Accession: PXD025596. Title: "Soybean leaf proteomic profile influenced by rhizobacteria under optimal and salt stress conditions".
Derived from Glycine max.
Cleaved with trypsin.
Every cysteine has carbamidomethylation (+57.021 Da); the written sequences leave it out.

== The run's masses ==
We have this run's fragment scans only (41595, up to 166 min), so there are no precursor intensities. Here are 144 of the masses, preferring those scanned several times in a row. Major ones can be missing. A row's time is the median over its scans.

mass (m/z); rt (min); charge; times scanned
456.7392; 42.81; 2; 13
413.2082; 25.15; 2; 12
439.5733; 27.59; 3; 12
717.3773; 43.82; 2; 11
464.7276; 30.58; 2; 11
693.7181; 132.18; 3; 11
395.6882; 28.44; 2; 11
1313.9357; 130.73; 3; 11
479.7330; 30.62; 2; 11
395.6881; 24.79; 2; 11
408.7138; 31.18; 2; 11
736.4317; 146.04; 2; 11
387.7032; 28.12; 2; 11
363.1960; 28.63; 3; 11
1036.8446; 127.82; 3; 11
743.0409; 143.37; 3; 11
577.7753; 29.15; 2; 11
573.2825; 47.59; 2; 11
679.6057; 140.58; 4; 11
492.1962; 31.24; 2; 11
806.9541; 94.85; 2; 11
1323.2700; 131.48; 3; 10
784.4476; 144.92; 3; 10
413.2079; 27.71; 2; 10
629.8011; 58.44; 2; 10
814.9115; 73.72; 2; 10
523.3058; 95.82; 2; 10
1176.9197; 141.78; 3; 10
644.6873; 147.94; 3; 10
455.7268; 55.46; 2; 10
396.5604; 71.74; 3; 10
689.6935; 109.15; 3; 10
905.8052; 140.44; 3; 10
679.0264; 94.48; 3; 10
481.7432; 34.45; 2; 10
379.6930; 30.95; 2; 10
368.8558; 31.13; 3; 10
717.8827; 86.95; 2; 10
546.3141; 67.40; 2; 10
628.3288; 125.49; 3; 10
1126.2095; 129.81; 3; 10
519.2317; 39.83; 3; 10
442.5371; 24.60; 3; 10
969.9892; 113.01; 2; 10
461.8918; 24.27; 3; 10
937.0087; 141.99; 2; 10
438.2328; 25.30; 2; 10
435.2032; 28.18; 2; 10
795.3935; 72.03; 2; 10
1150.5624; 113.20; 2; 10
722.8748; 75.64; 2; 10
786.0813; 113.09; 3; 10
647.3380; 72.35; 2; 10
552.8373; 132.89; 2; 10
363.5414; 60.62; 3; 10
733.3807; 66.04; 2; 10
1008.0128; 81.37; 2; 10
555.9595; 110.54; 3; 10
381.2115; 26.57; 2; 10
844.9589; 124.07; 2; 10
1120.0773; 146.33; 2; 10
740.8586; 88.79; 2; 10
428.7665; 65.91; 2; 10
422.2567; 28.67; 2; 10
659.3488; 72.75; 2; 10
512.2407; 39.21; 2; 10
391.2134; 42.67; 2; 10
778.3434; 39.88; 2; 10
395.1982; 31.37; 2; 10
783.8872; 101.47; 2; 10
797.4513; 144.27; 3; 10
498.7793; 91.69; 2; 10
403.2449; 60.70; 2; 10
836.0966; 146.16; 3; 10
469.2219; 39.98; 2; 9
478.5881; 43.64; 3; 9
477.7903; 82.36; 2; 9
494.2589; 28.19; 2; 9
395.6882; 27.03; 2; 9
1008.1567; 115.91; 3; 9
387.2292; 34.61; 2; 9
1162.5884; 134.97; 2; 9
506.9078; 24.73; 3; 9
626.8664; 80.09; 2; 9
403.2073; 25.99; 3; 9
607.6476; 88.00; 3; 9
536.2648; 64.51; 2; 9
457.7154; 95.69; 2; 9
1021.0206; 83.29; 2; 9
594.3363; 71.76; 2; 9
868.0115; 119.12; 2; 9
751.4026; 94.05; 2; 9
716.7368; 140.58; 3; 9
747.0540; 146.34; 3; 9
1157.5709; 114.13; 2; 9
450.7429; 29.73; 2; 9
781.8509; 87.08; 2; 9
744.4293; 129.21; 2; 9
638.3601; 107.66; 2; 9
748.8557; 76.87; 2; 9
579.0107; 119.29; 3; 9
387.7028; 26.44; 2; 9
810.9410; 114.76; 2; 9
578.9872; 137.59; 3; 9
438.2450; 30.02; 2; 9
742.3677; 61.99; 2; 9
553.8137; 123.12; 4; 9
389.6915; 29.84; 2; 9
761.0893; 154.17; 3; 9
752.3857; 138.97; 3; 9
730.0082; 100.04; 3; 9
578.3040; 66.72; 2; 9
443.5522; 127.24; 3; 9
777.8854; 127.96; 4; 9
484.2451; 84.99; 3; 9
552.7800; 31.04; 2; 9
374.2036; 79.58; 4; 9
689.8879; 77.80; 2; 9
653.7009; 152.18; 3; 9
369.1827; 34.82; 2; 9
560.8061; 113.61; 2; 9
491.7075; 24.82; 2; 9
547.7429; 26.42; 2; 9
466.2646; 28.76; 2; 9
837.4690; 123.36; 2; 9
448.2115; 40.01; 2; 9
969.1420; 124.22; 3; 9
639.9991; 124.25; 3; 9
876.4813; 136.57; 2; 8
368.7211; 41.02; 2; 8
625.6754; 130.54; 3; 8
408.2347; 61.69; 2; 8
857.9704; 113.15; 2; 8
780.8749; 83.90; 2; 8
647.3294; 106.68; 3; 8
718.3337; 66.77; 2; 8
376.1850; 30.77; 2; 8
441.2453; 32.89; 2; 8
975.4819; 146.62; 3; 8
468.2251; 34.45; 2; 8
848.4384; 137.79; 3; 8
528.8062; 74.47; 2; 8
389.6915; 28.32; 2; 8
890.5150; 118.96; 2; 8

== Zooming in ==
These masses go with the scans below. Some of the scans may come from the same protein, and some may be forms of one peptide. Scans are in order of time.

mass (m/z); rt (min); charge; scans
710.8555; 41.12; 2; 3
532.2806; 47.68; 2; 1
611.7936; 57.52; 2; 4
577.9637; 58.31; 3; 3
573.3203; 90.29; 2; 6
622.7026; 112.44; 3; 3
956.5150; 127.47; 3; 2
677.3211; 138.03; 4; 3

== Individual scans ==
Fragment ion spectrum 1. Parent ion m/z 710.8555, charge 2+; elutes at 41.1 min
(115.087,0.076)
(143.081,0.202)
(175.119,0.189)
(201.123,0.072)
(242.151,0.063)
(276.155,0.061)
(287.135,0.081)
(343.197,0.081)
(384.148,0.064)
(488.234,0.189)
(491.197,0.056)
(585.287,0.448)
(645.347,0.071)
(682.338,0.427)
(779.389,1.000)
Fragment assignments:
- 276.155: y2 +EK
- 488.234: y4 +PD
- 585.287: y5 +P
- 682.338: y6 +P
- 779.389: y7 +P
- 143.081: b2 +AA
- 242.151: b3 +V
- 343.197: b4 +T
- 115.087: a2
- 201.123: int VT
- 287.135: int TGQ
Ranked matches: {"AAVTGQNPPPPDEK": 0.99}
From: Bifunctional inhibitor/plant lipid transfer protein/seed storage helical domain-containing protein (GLYMA_07G141500, A0A0R0J344)

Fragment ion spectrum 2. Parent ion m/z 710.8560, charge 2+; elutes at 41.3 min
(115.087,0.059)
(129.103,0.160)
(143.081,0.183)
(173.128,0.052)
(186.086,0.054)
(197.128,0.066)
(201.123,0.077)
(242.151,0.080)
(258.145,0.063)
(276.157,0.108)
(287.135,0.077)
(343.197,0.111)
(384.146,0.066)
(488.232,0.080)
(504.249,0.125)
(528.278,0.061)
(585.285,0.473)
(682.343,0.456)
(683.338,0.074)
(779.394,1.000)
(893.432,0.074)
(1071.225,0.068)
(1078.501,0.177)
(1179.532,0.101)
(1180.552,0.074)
The same precursor as scan 1 and at about the same time. Shared peaks include scan 1's b2, b3, b4, y2, y4, y5, y6 and y7.
Fragment assignments:
- 276.157: y2 +EK
- 488.232: y4 +PD
- 585.285: y5 +P
- 682.343: y6 +P
- 779.394: y7 +P
- 893.432: y8 +N
- 1078.501: y10 +GQ
- 143.081: b2 +AA
- 242.151: b3 +V
- 343.197: b4 +T
- 528.278: b6 +GQ
- 129.103: y1-H2O
- 258.145: y2-H2O
- 115.087: a2
- 173.128: int VT-CO
- 186.086: int GQ
- 201.123: int VT
- 287.135: int TGQ
Ranked matches: {"AAVTGQNPPPPDEK": 0.99}
From: Bifunctional inhibitor/plant lipid transfer protein/seed storage helical domain-containing protein (GLYMA_07G141500, A0A0R0J344)

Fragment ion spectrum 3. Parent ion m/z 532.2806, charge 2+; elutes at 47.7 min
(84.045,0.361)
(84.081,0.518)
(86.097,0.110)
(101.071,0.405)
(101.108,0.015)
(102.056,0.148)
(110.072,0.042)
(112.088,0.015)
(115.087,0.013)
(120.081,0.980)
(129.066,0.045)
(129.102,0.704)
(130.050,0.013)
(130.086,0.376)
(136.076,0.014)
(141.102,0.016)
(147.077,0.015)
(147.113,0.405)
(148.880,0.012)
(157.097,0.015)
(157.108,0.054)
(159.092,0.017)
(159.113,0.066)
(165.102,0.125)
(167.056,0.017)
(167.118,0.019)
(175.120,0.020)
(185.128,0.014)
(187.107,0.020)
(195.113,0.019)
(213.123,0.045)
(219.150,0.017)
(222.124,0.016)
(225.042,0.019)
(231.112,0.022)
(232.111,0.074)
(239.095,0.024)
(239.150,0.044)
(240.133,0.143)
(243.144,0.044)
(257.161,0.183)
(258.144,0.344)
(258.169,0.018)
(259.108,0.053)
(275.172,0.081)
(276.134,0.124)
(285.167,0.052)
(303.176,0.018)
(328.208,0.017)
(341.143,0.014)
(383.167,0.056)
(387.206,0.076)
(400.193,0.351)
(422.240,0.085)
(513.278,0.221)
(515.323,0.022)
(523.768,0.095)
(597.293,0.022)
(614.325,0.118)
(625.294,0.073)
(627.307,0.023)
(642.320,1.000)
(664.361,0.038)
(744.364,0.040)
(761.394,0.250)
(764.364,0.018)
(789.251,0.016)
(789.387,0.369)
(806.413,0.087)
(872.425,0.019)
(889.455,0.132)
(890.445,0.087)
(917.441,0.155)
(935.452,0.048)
Fragment assignments:
- 147.113: y1 +K
- 275.172: y2 +Q
- 422.240: y3 +F
- 664.361: y5 +IE
- 285.167: b2 +RQ
- 400.193: b3 +D
- 513.278: b4 +I
- 642.320: b5 +E
- 789.387: b6 +F
- 917.441: b7 +Q
- 129.102: y1-H2O
- 130.086: y1-NH3
- 257.161: y2-H2O
- 258.144: y2-NH3
- 383.167: b3-NH3
- 625.294: b5-NH3
- 614.325: a5
- 761.394: a6
- 889.455: a7
- 523.768: prec-NH3^2
- 276.134: int FQ
- 84.045: E-H2O immonium
- 84.081: K-NH3 immonium
- 86.097: L/I immonium
- 101.071: Q immonium
- 101.108: K immonium
- 102.056: E immonium
- 112.088: R-NH3 immonium
- 120.081: F immonium
Ranked matches: {"RQDIEFQK": 0.99}
From: Uncharacterized protein (LOC100500338, I1KYW8)

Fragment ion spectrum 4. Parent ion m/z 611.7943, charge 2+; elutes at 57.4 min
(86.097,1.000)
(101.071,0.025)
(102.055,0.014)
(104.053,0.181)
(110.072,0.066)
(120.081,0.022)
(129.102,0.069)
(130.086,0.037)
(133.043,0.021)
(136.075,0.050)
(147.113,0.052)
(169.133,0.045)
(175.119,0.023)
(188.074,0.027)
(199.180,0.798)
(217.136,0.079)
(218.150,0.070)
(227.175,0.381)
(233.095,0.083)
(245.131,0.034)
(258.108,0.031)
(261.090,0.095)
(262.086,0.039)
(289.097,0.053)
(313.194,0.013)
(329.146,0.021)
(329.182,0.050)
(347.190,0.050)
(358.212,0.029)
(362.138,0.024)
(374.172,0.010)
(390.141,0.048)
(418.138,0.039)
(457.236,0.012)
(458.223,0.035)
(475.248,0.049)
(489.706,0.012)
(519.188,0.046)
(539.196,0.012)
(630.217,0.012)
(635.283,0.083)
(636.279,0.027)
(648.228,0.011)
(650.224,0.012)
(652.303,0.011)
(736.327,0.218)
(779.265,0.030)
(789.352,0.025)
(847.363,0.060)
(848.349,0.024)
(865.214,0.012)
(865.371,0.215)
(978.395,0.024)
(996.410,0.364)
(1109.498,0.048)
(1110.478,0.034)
Fragment assignments:
- 147.113: y1 +K
- 218.150: y2 +A
- 347.190: y3 +E
- 475.248: y4 +Q
- 635.283: y5 +C
- 736.327: y6 +T
- 865.371: y7 +E
- 996.410: y8 +M
- 1109.498: y9 +L
- 227.175: b2 +LL
- 358.212: b3 +M
- 129.102: y1-H2O
- 130.086: y1-NH3
- 329.182: y3-H2O
- 457.236: y4-H2O
- 458.223: y4-NH3
- 847.363: y7-H2O
- 848.349: y7-NH3
- 978.395: y8-H2O
- 489.706: y8-H2O^2
- 199.180: a2
- 217.136: int LM-CO
- 233.095: int ME-CO
- 245.131: int LM
- 258.108: int QE
- 261.090: int ME
- 262.086: int TC
- 289.097: int CQ
- 329.146: int QEA
- 362.138: int MET
- 374.172: int LME
- 390.141: int TCQ
- 418.138: int CQE
- 519.188: int ETCQ
- 86.097: L/I immonium
- 101.071: Q immonium
- 102.055: E immonium
- 104.053: M immonium
- 133.043: C(cam) immonium
Ranked matches: {"LLMETCQEAK": 0.99}
From: Uncharacterized protein (LOC100798965, I1MQS2)

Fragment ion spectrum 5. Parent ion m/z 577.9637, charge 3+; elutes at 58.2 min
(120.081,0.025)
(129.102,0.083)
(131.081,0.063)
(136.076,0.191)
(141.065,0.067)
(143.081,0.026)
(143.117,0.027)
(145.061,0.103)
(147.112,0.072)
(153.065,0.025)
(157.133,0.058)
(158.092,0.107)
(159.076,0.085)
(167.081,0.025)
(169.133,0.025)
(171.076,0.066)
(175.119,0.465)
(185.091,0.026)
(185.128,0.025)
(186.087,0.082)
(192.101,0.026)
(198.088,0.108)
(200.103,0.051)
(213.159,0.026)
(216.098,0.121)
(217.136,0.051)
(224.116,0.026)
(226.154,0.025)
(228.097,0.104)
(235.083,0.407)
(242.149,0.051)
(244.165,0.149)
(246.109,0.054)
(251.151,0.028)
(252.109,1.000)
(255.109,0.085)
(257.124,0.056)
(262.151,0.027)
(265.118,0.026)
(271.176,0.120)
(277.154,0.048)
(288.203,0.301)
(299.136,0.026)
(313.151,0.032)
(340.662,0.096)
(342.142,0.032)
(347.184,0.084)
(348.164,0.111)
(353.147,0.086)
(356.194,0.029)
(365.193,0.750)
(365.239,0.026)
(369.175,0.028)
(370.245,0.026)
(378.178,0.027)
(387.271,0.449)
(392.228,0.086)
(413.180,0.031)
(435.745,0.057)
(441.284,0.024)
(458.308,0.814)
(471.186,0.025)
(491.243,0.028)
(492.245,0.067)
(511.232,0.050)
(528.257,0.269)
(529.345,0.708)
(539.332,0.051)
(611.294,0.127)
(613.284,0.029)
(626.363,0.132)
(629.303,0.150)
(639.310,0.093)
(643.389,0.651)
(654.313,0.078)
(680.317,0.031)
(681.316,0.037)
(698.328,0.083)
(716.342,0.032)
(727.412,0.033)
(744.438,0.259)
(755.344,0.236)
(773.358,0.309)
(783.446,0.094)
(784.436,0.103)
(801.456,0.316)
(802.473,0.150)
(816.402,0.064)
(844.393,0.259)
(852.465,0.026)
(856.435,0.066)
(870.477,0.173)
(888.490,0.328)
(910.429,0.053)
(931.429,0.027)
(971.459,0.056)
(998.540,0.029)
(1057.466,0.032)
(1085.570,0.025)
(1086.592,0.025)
Fragment assignments:
- 175.119: y1 +R
- 288.203: y2 +I
- 387.271: y3 +V
- 458.308: y4 +A
- 529.345: y5 +A
- 643.389: y6 +N
- 744.438: y7 +T
- 801.456: y8 +G
- 888.490: y9 +S
- 252.109: b2 +NH
- 365.193: b3 +I
- 528.257: b4 +Y
- 629.303: b5 +T
- 716.342: b6 +S
- 773.358: b7 +G
- 844.393: b8 +A
- 931.429: b9 +S
- 158.092: y1-NH3
- 271.176: y2-NH3
- 370.245: y3-NH3
- 441.284: y4-NH3
- 626.363: y6-NH3
- 727.412: y7-NH3
- 783.446: y8-H2O
- 784.436: y8-NH3
- 392.228: y8-H2O^2
- 870.477: y9-H2O
- 435.745: y9-H2O^2
- 998.540: y11-H2O
- 1085.570: y12-H2O
- 235.083: b2-NH3
- 347.184: b3-H2O
- 348.164: b3-NH3
- 511.232: b4-NH3
- 611.294: b5-H2O
- 698.328: b6-H2O
- 755.344: b7-H2O
- 378.178: b7-H2O^2
- 224.116: a2
- 816.402: a8
- 131.081: int AS-CO
- 141.065: int AS-H2O
- 143.081: int AA
- 145.061: int SG
- 159.076: int AS
- 186.087: int NA
- 198.088: int TN-H2O
- 213.159: int VI
- 216.098: int TN
- 228.097: int TSG-H2O
- 242.149: int AAV
- 246.109: int TSG
- 251.151: int HI
- 257.124: int NAA
- 265.118: int YT
- 277.154: int IY
- 356.194: int NAAV
- 136.076: Y immonium
Ranked matches: {"NHIYTSGASGTNAAVIR": 0.99}
From: Uncharacterized protein (LOC100798965, I1MQS2)

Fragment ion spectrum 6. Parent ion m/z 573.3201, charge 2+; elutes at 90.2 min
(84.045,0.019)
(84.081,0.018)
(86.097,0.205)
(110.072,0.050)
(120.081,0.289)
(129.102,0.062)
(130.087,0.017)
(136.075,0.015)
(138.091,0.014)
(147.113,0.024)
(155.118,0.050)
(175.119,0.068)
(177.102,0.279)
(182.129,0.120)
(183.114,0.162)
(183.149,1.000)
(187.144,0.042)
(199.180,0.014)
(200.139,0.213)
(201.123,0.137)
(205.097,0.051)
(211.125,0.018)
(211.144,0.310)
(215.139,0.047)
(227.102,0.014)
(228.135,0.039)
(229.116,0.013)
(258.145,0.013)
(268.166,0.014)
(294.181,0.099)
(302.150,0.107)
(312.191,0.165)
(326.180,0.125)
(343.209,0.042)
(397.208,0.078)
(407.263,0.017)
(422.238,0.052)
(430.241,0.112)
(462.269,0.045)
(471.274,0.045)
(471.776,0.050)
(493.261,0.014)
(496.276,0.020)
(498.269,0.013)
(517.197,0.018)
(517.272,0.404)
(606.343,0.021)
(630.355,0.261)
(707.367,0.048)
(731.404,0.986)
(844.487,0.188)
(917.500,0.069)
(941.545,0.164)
Fragment assignments:
- 175.119: y1 +R
- 343.209: y3 +PA
- 430.241: y4 +S
- 517.272: y5 +S
- 630.355: y6 +I
- 731.404: y7 +T
- 844.487: y8 +I
- 941.545: y9 +P
- 471.274: y9^2
- 205.097: b2 +GF
- 302.150: b3 +P
- 326.180: y3-NH3
- 462.269: y9-H2O^2
- 498.269: b5-H2O
- 177.102: a2
- 183.114: int IS-H2O
- 183.149: int PI-CO
- 187.144: int IT-CO
- 201.123: int IS
- 211.144: int PI
- 215.139: int IT
- 294.181: int PIT-H2O
- 312.191: int PIT
- 86.097: L/I immonium
- 120.081: F immonium
- 471.776: y9^2+i
Ranked matches: {"GFPITISSPAR": 0.99}
From: Uncharacterized protein (LOC100500338, I1KYW8)

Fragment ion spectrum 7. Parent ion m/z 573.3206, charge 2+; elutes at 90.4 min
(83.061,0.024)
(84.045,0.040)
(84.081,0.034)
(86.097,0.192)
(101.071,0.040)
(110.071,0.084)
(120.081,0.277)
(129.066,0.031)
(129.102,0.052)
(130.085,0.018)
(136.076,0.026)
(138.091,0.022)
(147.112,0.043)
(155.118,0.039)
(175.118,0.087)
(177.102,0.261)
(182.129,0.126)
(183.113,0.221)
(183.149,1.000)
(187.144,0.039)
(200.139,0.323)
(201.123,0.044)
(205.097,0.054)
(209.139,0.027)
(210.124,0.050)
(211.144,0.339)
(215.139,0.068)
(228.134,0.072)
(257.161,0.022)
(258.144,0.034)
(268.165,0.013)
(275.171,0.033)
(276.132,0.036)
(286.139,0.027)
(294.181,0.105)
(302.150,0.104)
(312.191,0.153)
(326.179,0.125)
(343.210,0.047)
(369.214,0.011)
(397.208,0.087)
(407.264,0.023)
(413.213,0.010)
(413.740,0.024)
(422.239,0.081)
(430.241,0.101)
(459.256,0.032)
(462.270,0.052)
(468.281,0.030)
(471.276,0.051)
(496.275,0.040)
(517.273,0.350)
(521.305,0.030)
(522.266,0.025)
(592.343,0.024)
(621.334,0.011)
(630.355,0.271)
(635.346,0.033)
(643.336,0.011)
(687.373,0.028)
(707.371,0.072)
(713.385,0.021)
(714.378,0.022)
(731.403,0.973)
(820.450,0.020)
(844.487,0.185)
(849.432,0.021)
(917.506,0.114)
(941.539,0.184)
The same precursor as scan 6 and at about the same time. Shared peaks include scan 6's y3, y4, y5, y6, y7, y8, y9 and y9^2.
Fragment assignments:
- 175.118: y1 +R
- 343.210: y3 +PA
- 430.241: y4 +S
- 517.273: y5 +S
- 630.355: y6 +I
- 731.403: y7 +T
- 844.487: y8 +I
- 941.539: y9 +P
- 471.276: y9^2
- 205.097: b2 +GF
- 302.150: b3 +P
- 326.179: y3-NH3
- 413.213: y4-NH3
- 713.385: y7-H2O
- 714.378: y7-NH3
- 413.740: y8-H2O^2
- 462.270: y9-H2O^2
- 177.102: a2
- 183.113: int IS-H2O
- 183.149: int PI-CO
- 187.144: int IT-CO
- 201.123: int IS
- 211.144: int PI
- 215.139: int IT
- 294.181: int PIT-H2O
- 312.191: int PIT
- 459.256: int FPIT
- 86.097: L/I immonium
- 120.081: F immonium
Ranked matches: {"GFPITISSPAR": 0.99}
From: Uncharacterized protein (LOC100500338, I1KYW8)

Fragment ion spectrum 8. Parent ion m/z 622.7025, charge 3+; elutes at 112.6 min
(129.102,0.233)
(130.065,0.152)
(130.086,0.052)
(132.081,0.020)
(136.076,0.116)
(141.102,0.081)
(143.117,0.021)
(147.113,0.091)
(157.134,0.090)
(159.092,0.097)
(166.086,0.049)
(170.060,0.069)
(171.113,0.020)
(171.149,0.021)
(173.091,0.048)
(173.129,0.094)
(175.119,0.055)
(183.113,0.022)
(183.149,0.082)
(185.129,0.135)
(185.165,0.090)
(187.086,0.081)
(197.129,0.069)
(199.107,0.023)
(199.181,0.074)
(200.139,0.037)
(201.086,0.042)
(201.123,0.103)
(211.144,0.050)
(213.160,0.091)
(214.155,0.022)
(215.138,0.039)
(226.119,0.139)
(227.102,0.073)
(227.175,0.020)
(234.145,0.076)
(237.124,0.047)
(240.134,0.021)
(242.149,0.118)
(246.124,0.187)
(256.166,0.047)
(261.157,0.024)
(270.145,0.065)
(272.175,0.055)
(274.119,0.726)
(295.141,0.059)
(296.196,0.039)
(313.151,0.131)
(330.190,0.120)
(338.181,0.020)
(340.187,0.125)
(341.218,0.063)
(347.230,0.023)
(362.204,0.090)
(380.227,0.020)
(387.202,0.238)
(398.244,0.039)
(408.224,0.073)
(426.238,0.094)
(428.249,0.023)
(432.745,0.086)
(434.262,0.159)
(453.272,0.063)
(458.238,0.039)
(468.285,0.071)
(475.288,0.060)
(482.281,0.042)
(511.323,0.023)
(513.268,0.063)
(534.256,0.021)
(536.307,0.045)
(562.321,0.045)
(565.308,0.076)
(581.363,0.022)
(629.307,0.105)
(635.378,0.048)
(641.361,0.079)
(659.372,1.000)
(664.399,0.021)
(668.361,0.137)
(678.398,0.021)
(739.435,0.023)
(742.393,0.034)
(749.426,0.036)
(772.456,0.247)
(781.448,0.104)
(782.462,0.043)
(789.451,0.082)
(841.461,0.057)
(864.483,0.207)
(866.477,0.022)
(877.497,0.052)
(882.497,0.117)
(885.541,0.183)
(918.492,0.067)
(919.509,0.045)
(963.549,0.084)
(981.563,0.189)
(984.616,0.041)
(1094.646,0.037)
Fragment assignments:
- 147.113: y1 +K
- 234.145: y2 +S
- 347.230: y3 +L
- 434.262: y4 +S
- 562.321: y5 +Q
- 659.372: y6 +P
- 330.190: y6^2
- 772.456: y7 +L
- 885.541: y8 +I
- 984.616: y9 +V
- 201.086: b2 +AE
- 426.238: b4 +KP
- 668.361: b6 +EL
- 781.448: b7 +L
- 882.497: b8 +T
- 981.563: b9 +V
- 1094.646: b10 +I
- 129.102: y1-H2O
- 130.086: y1-NH3
- 641.361: y6-H2O
- 408.224: b4-H2O
- 864.483: b8-H2O
- 432.745: b8-H2O^2
- 963.549: b9-H2O
- 482.281: b9-H2O^2
- 173.091: a2
- 295.141: int PQS-H2O
- 313.151: int PQS
- 340.187: int PEL
- 453.272: int PELL
- 468.285: int KPEL
- 513.268: int PQSLS
Ranked matches: {"AEKPELLTVILPQSLSK": 0.99}
From: Uncharacterized protein (LOC100798965, I1MQS2)

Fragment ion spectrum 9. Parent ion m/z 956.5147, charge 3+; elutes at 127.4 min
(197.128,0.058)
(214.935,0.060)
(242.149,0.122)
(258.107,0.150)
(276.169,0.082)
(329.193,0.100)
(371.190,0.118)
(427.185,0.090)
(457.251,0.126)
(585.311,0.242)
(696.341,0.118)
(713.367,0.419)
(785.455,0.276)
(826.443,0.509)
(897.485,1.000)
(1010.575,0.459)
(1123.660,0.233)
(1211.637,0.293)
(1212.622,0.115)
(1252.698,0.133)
Fragment assignments:
- 329.193: y3 +GPR
- 457.251: y4 +Q
- 585.311: y5 +Q
- 713.367: y6 +Q
- 826.443: y7 +I
- 897.485: y8 +A
- 1010.575: y9 +L
- 1123.660: y10 +L
- 1252.698: y11 +E
- 785.455: b7
- 1211.637: b11
- 696.341: y6-NH3
- 197.128: int PV
- 242.149: int LQ
- 258.107: int QE
- 276.169: int FK
- 371.190: int LQE
- 427.185: int PDVD
Ranked matches: {"IAEFKPVPDVDYLQELLAIQQQGPR": 0.90}
From: Uncharacterized protein (LOC100798965, I1MQS2)

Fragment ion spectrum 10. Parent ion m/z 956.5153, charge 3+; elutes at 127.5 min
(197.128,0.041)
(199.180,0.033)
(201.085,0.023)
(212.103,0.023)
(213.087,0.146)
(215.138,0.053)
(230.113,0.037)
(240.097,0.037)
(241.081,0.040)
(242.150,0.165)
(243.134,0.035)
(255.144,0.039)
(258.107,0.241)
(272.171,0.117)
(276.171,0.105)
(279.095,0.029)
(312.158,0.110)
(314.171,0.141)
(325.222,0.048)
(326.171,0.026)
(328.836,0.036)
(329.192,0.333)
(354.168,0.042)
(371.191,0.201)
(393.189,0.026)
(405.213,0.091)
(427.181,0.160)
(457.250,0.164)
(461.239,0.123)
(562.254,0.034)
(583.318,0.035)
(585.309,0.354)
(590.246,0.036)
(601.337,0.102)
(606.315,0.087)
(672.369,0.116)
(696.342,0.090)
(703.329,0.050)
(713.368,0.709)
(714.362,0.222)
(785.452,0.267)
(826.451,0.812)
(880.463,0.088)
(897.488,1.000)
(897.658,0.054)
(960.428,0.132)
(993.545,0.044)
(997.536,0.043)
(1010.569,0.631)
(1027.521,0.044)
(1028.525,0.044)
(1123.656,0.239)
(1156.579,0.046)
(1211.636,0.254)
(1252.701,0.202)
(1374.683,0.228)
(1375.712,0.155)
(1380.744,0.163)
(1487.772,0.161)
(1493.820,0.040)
The same precursor as scan 9 and at about the same time. Recurring here: that scan's y4, y5, y6, y7, y8, y9, y10 and y11.
Fragment assignments:
- 272.171: y2 +PR
- 329.192: y3 +G
- 457.250: y4 +Q
- 585.309: y5 +Q
- 713.368: y6 +Q
- 826.451: y7 +I
- 897.488: y8 +A
- 1010.569: y9 +L
- 1123.656: y10 +L
- 1252.701: y11 +E
- 1380.744: y12 +Q
- 314.171: b3 +IAE
- 461.239: b4 +F
- 785.452: b7 +KPV
- 997.536: b9 +PD
- 1211.636: b11 +VD
- 606.315: b11^2
- 1374.683: b12 +Y
- 1487.772: b13 +L
- 255.144: y2-NH3
- 696.342: y6-NH3
- 405.213: y7-NH3^2
- 880.463: y8-NH3
- 993.545: y9-NH3
- 197.128: int PV
- 201.085: int AE
- 213.087: int PD
- 215.138: int EL-CO
- 230.113: int QE-CO
- 240.097: int QE-H2O
- 242.150: int LQ
- 243.134: int EL
- 258.107: int QE
- 276.171: int FK
- 279.095: int DY
- 325.222: int KPV
- 371.191: int LQE
- 427.181: int PDVD
- 590.246: int PDVDY
- 703.329: int PDVDYL
Ranked matches: {"IAEFKPVPDVDYLQELLAIQQQGPR": 0.99}
From: Uncharacterized protein (LOC100798965, I1MQS2)

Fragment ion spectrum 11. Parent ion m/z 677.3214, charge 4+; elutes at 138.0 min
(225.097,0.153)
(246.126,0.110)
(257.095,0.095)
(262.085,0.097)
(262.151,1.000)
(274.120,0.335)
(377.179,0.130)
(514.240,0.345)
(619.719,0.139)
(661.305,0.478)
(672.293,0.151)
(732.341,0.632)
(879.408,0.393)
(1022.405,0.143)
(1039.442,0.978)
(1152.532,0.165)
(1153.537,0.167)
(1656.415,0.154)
Fragment assignments:
- 262.151: y2 +SR
- 377.179: y3 +D
- 514.240: y4 +H
- 661.305: y5 +F
- 732.341: y6 +A
- 879.408: y7 +F
- 1039.442: y8 +C
- 1152.532: y9 +I
- 274.120: b2 +LC
- 1022.405: y8-NH3
- 246.126: a2
- 225.097: int SH
- 262.085: int NM(ox)
- 1153.537: y9+i
Ranked matches: {"LCNM(ox)DIISHVQQVICFAFHDSR": 0.90}
From: Uncharacterized protein (LOC100798965, I1MQS2)

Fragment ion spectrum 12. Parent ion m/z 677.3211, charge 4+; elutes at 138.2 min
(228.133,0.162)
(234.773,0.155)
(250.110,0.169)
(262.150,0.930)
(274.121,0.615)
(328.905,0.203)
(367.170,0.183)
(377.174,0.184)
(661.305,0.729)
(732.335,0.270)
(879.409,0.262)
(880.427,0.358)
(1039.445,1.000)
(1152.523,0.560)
The same precursor as scan 11 and at about the same time. Recurring here: that scan's b2, y2, y3, y5, y6, y7, y8 and y9.
Fragment assignments:
- 262.150: y2 +SR
- 377.174: y3 +D
- 661.305: y5 +FH
- 732.335: y6 +A
- 879.409: y7 +F
- 1039.445: y8 +C
- 1152.523: y9 +I
- 274.121: b2 +LC
- 228.133: int VQ
Ranked matches: {"LCNM(ox)DIISHVQQVICFAFHDSR": 0.90}
From: Uncharacterized protein (LOC100798965, I1MQS2)

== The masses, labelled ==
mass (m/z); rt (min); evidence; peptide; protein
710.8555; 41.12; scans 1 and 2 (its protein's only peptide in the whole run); AAVTGQNPPPPDEK; Bifunctional inhibitor/plant lipid transfer protein/seed storage helical domain-containing protein (A0A0R0J344) (rests on one peptide)
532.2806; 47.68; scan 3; RQDIEFQK; Uncharacterized protein (I1KYW8)
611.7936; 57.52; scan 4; LLMETCQEAK; Uncharacterized protein (I1MQS2)
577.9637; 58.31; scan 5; NHIYTSGASGTNAAVIR; Uncharacterized protein (I1MQS2)
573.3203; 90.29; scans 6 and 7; GFPITISSPAR; Uncharacterized protein (I1KYW8)
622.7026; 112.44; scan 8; AEKPELLTVILPQSLSK; Uncharacterized protein (I1MQS2)
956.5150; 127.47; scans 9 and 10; IAEFKPVPDVDYLQELLAIQQQGPR; Uncharacterized protein (I1MQS2)
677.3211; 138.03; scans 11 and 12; LCNM(ox)DIISHVQQVICFAFHDSR; Uncharacterized protein (I1MQS2)

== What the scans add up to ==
- Scans 3, 6 and 7: 2 peptides of Uncharacterized protein (LOC100500338, I1KYW8). These scans cover residues 77-87 and 198-205 of its 217 residues.
- Scans 4, 5, 8, 9, 10, 11 and 12: 5 peptides of Uncharacterized protein (LOC100798965, I1MQS2). These scans cover residues 108-132, 162-178, 183-199 and 231-262 of its 274 residues.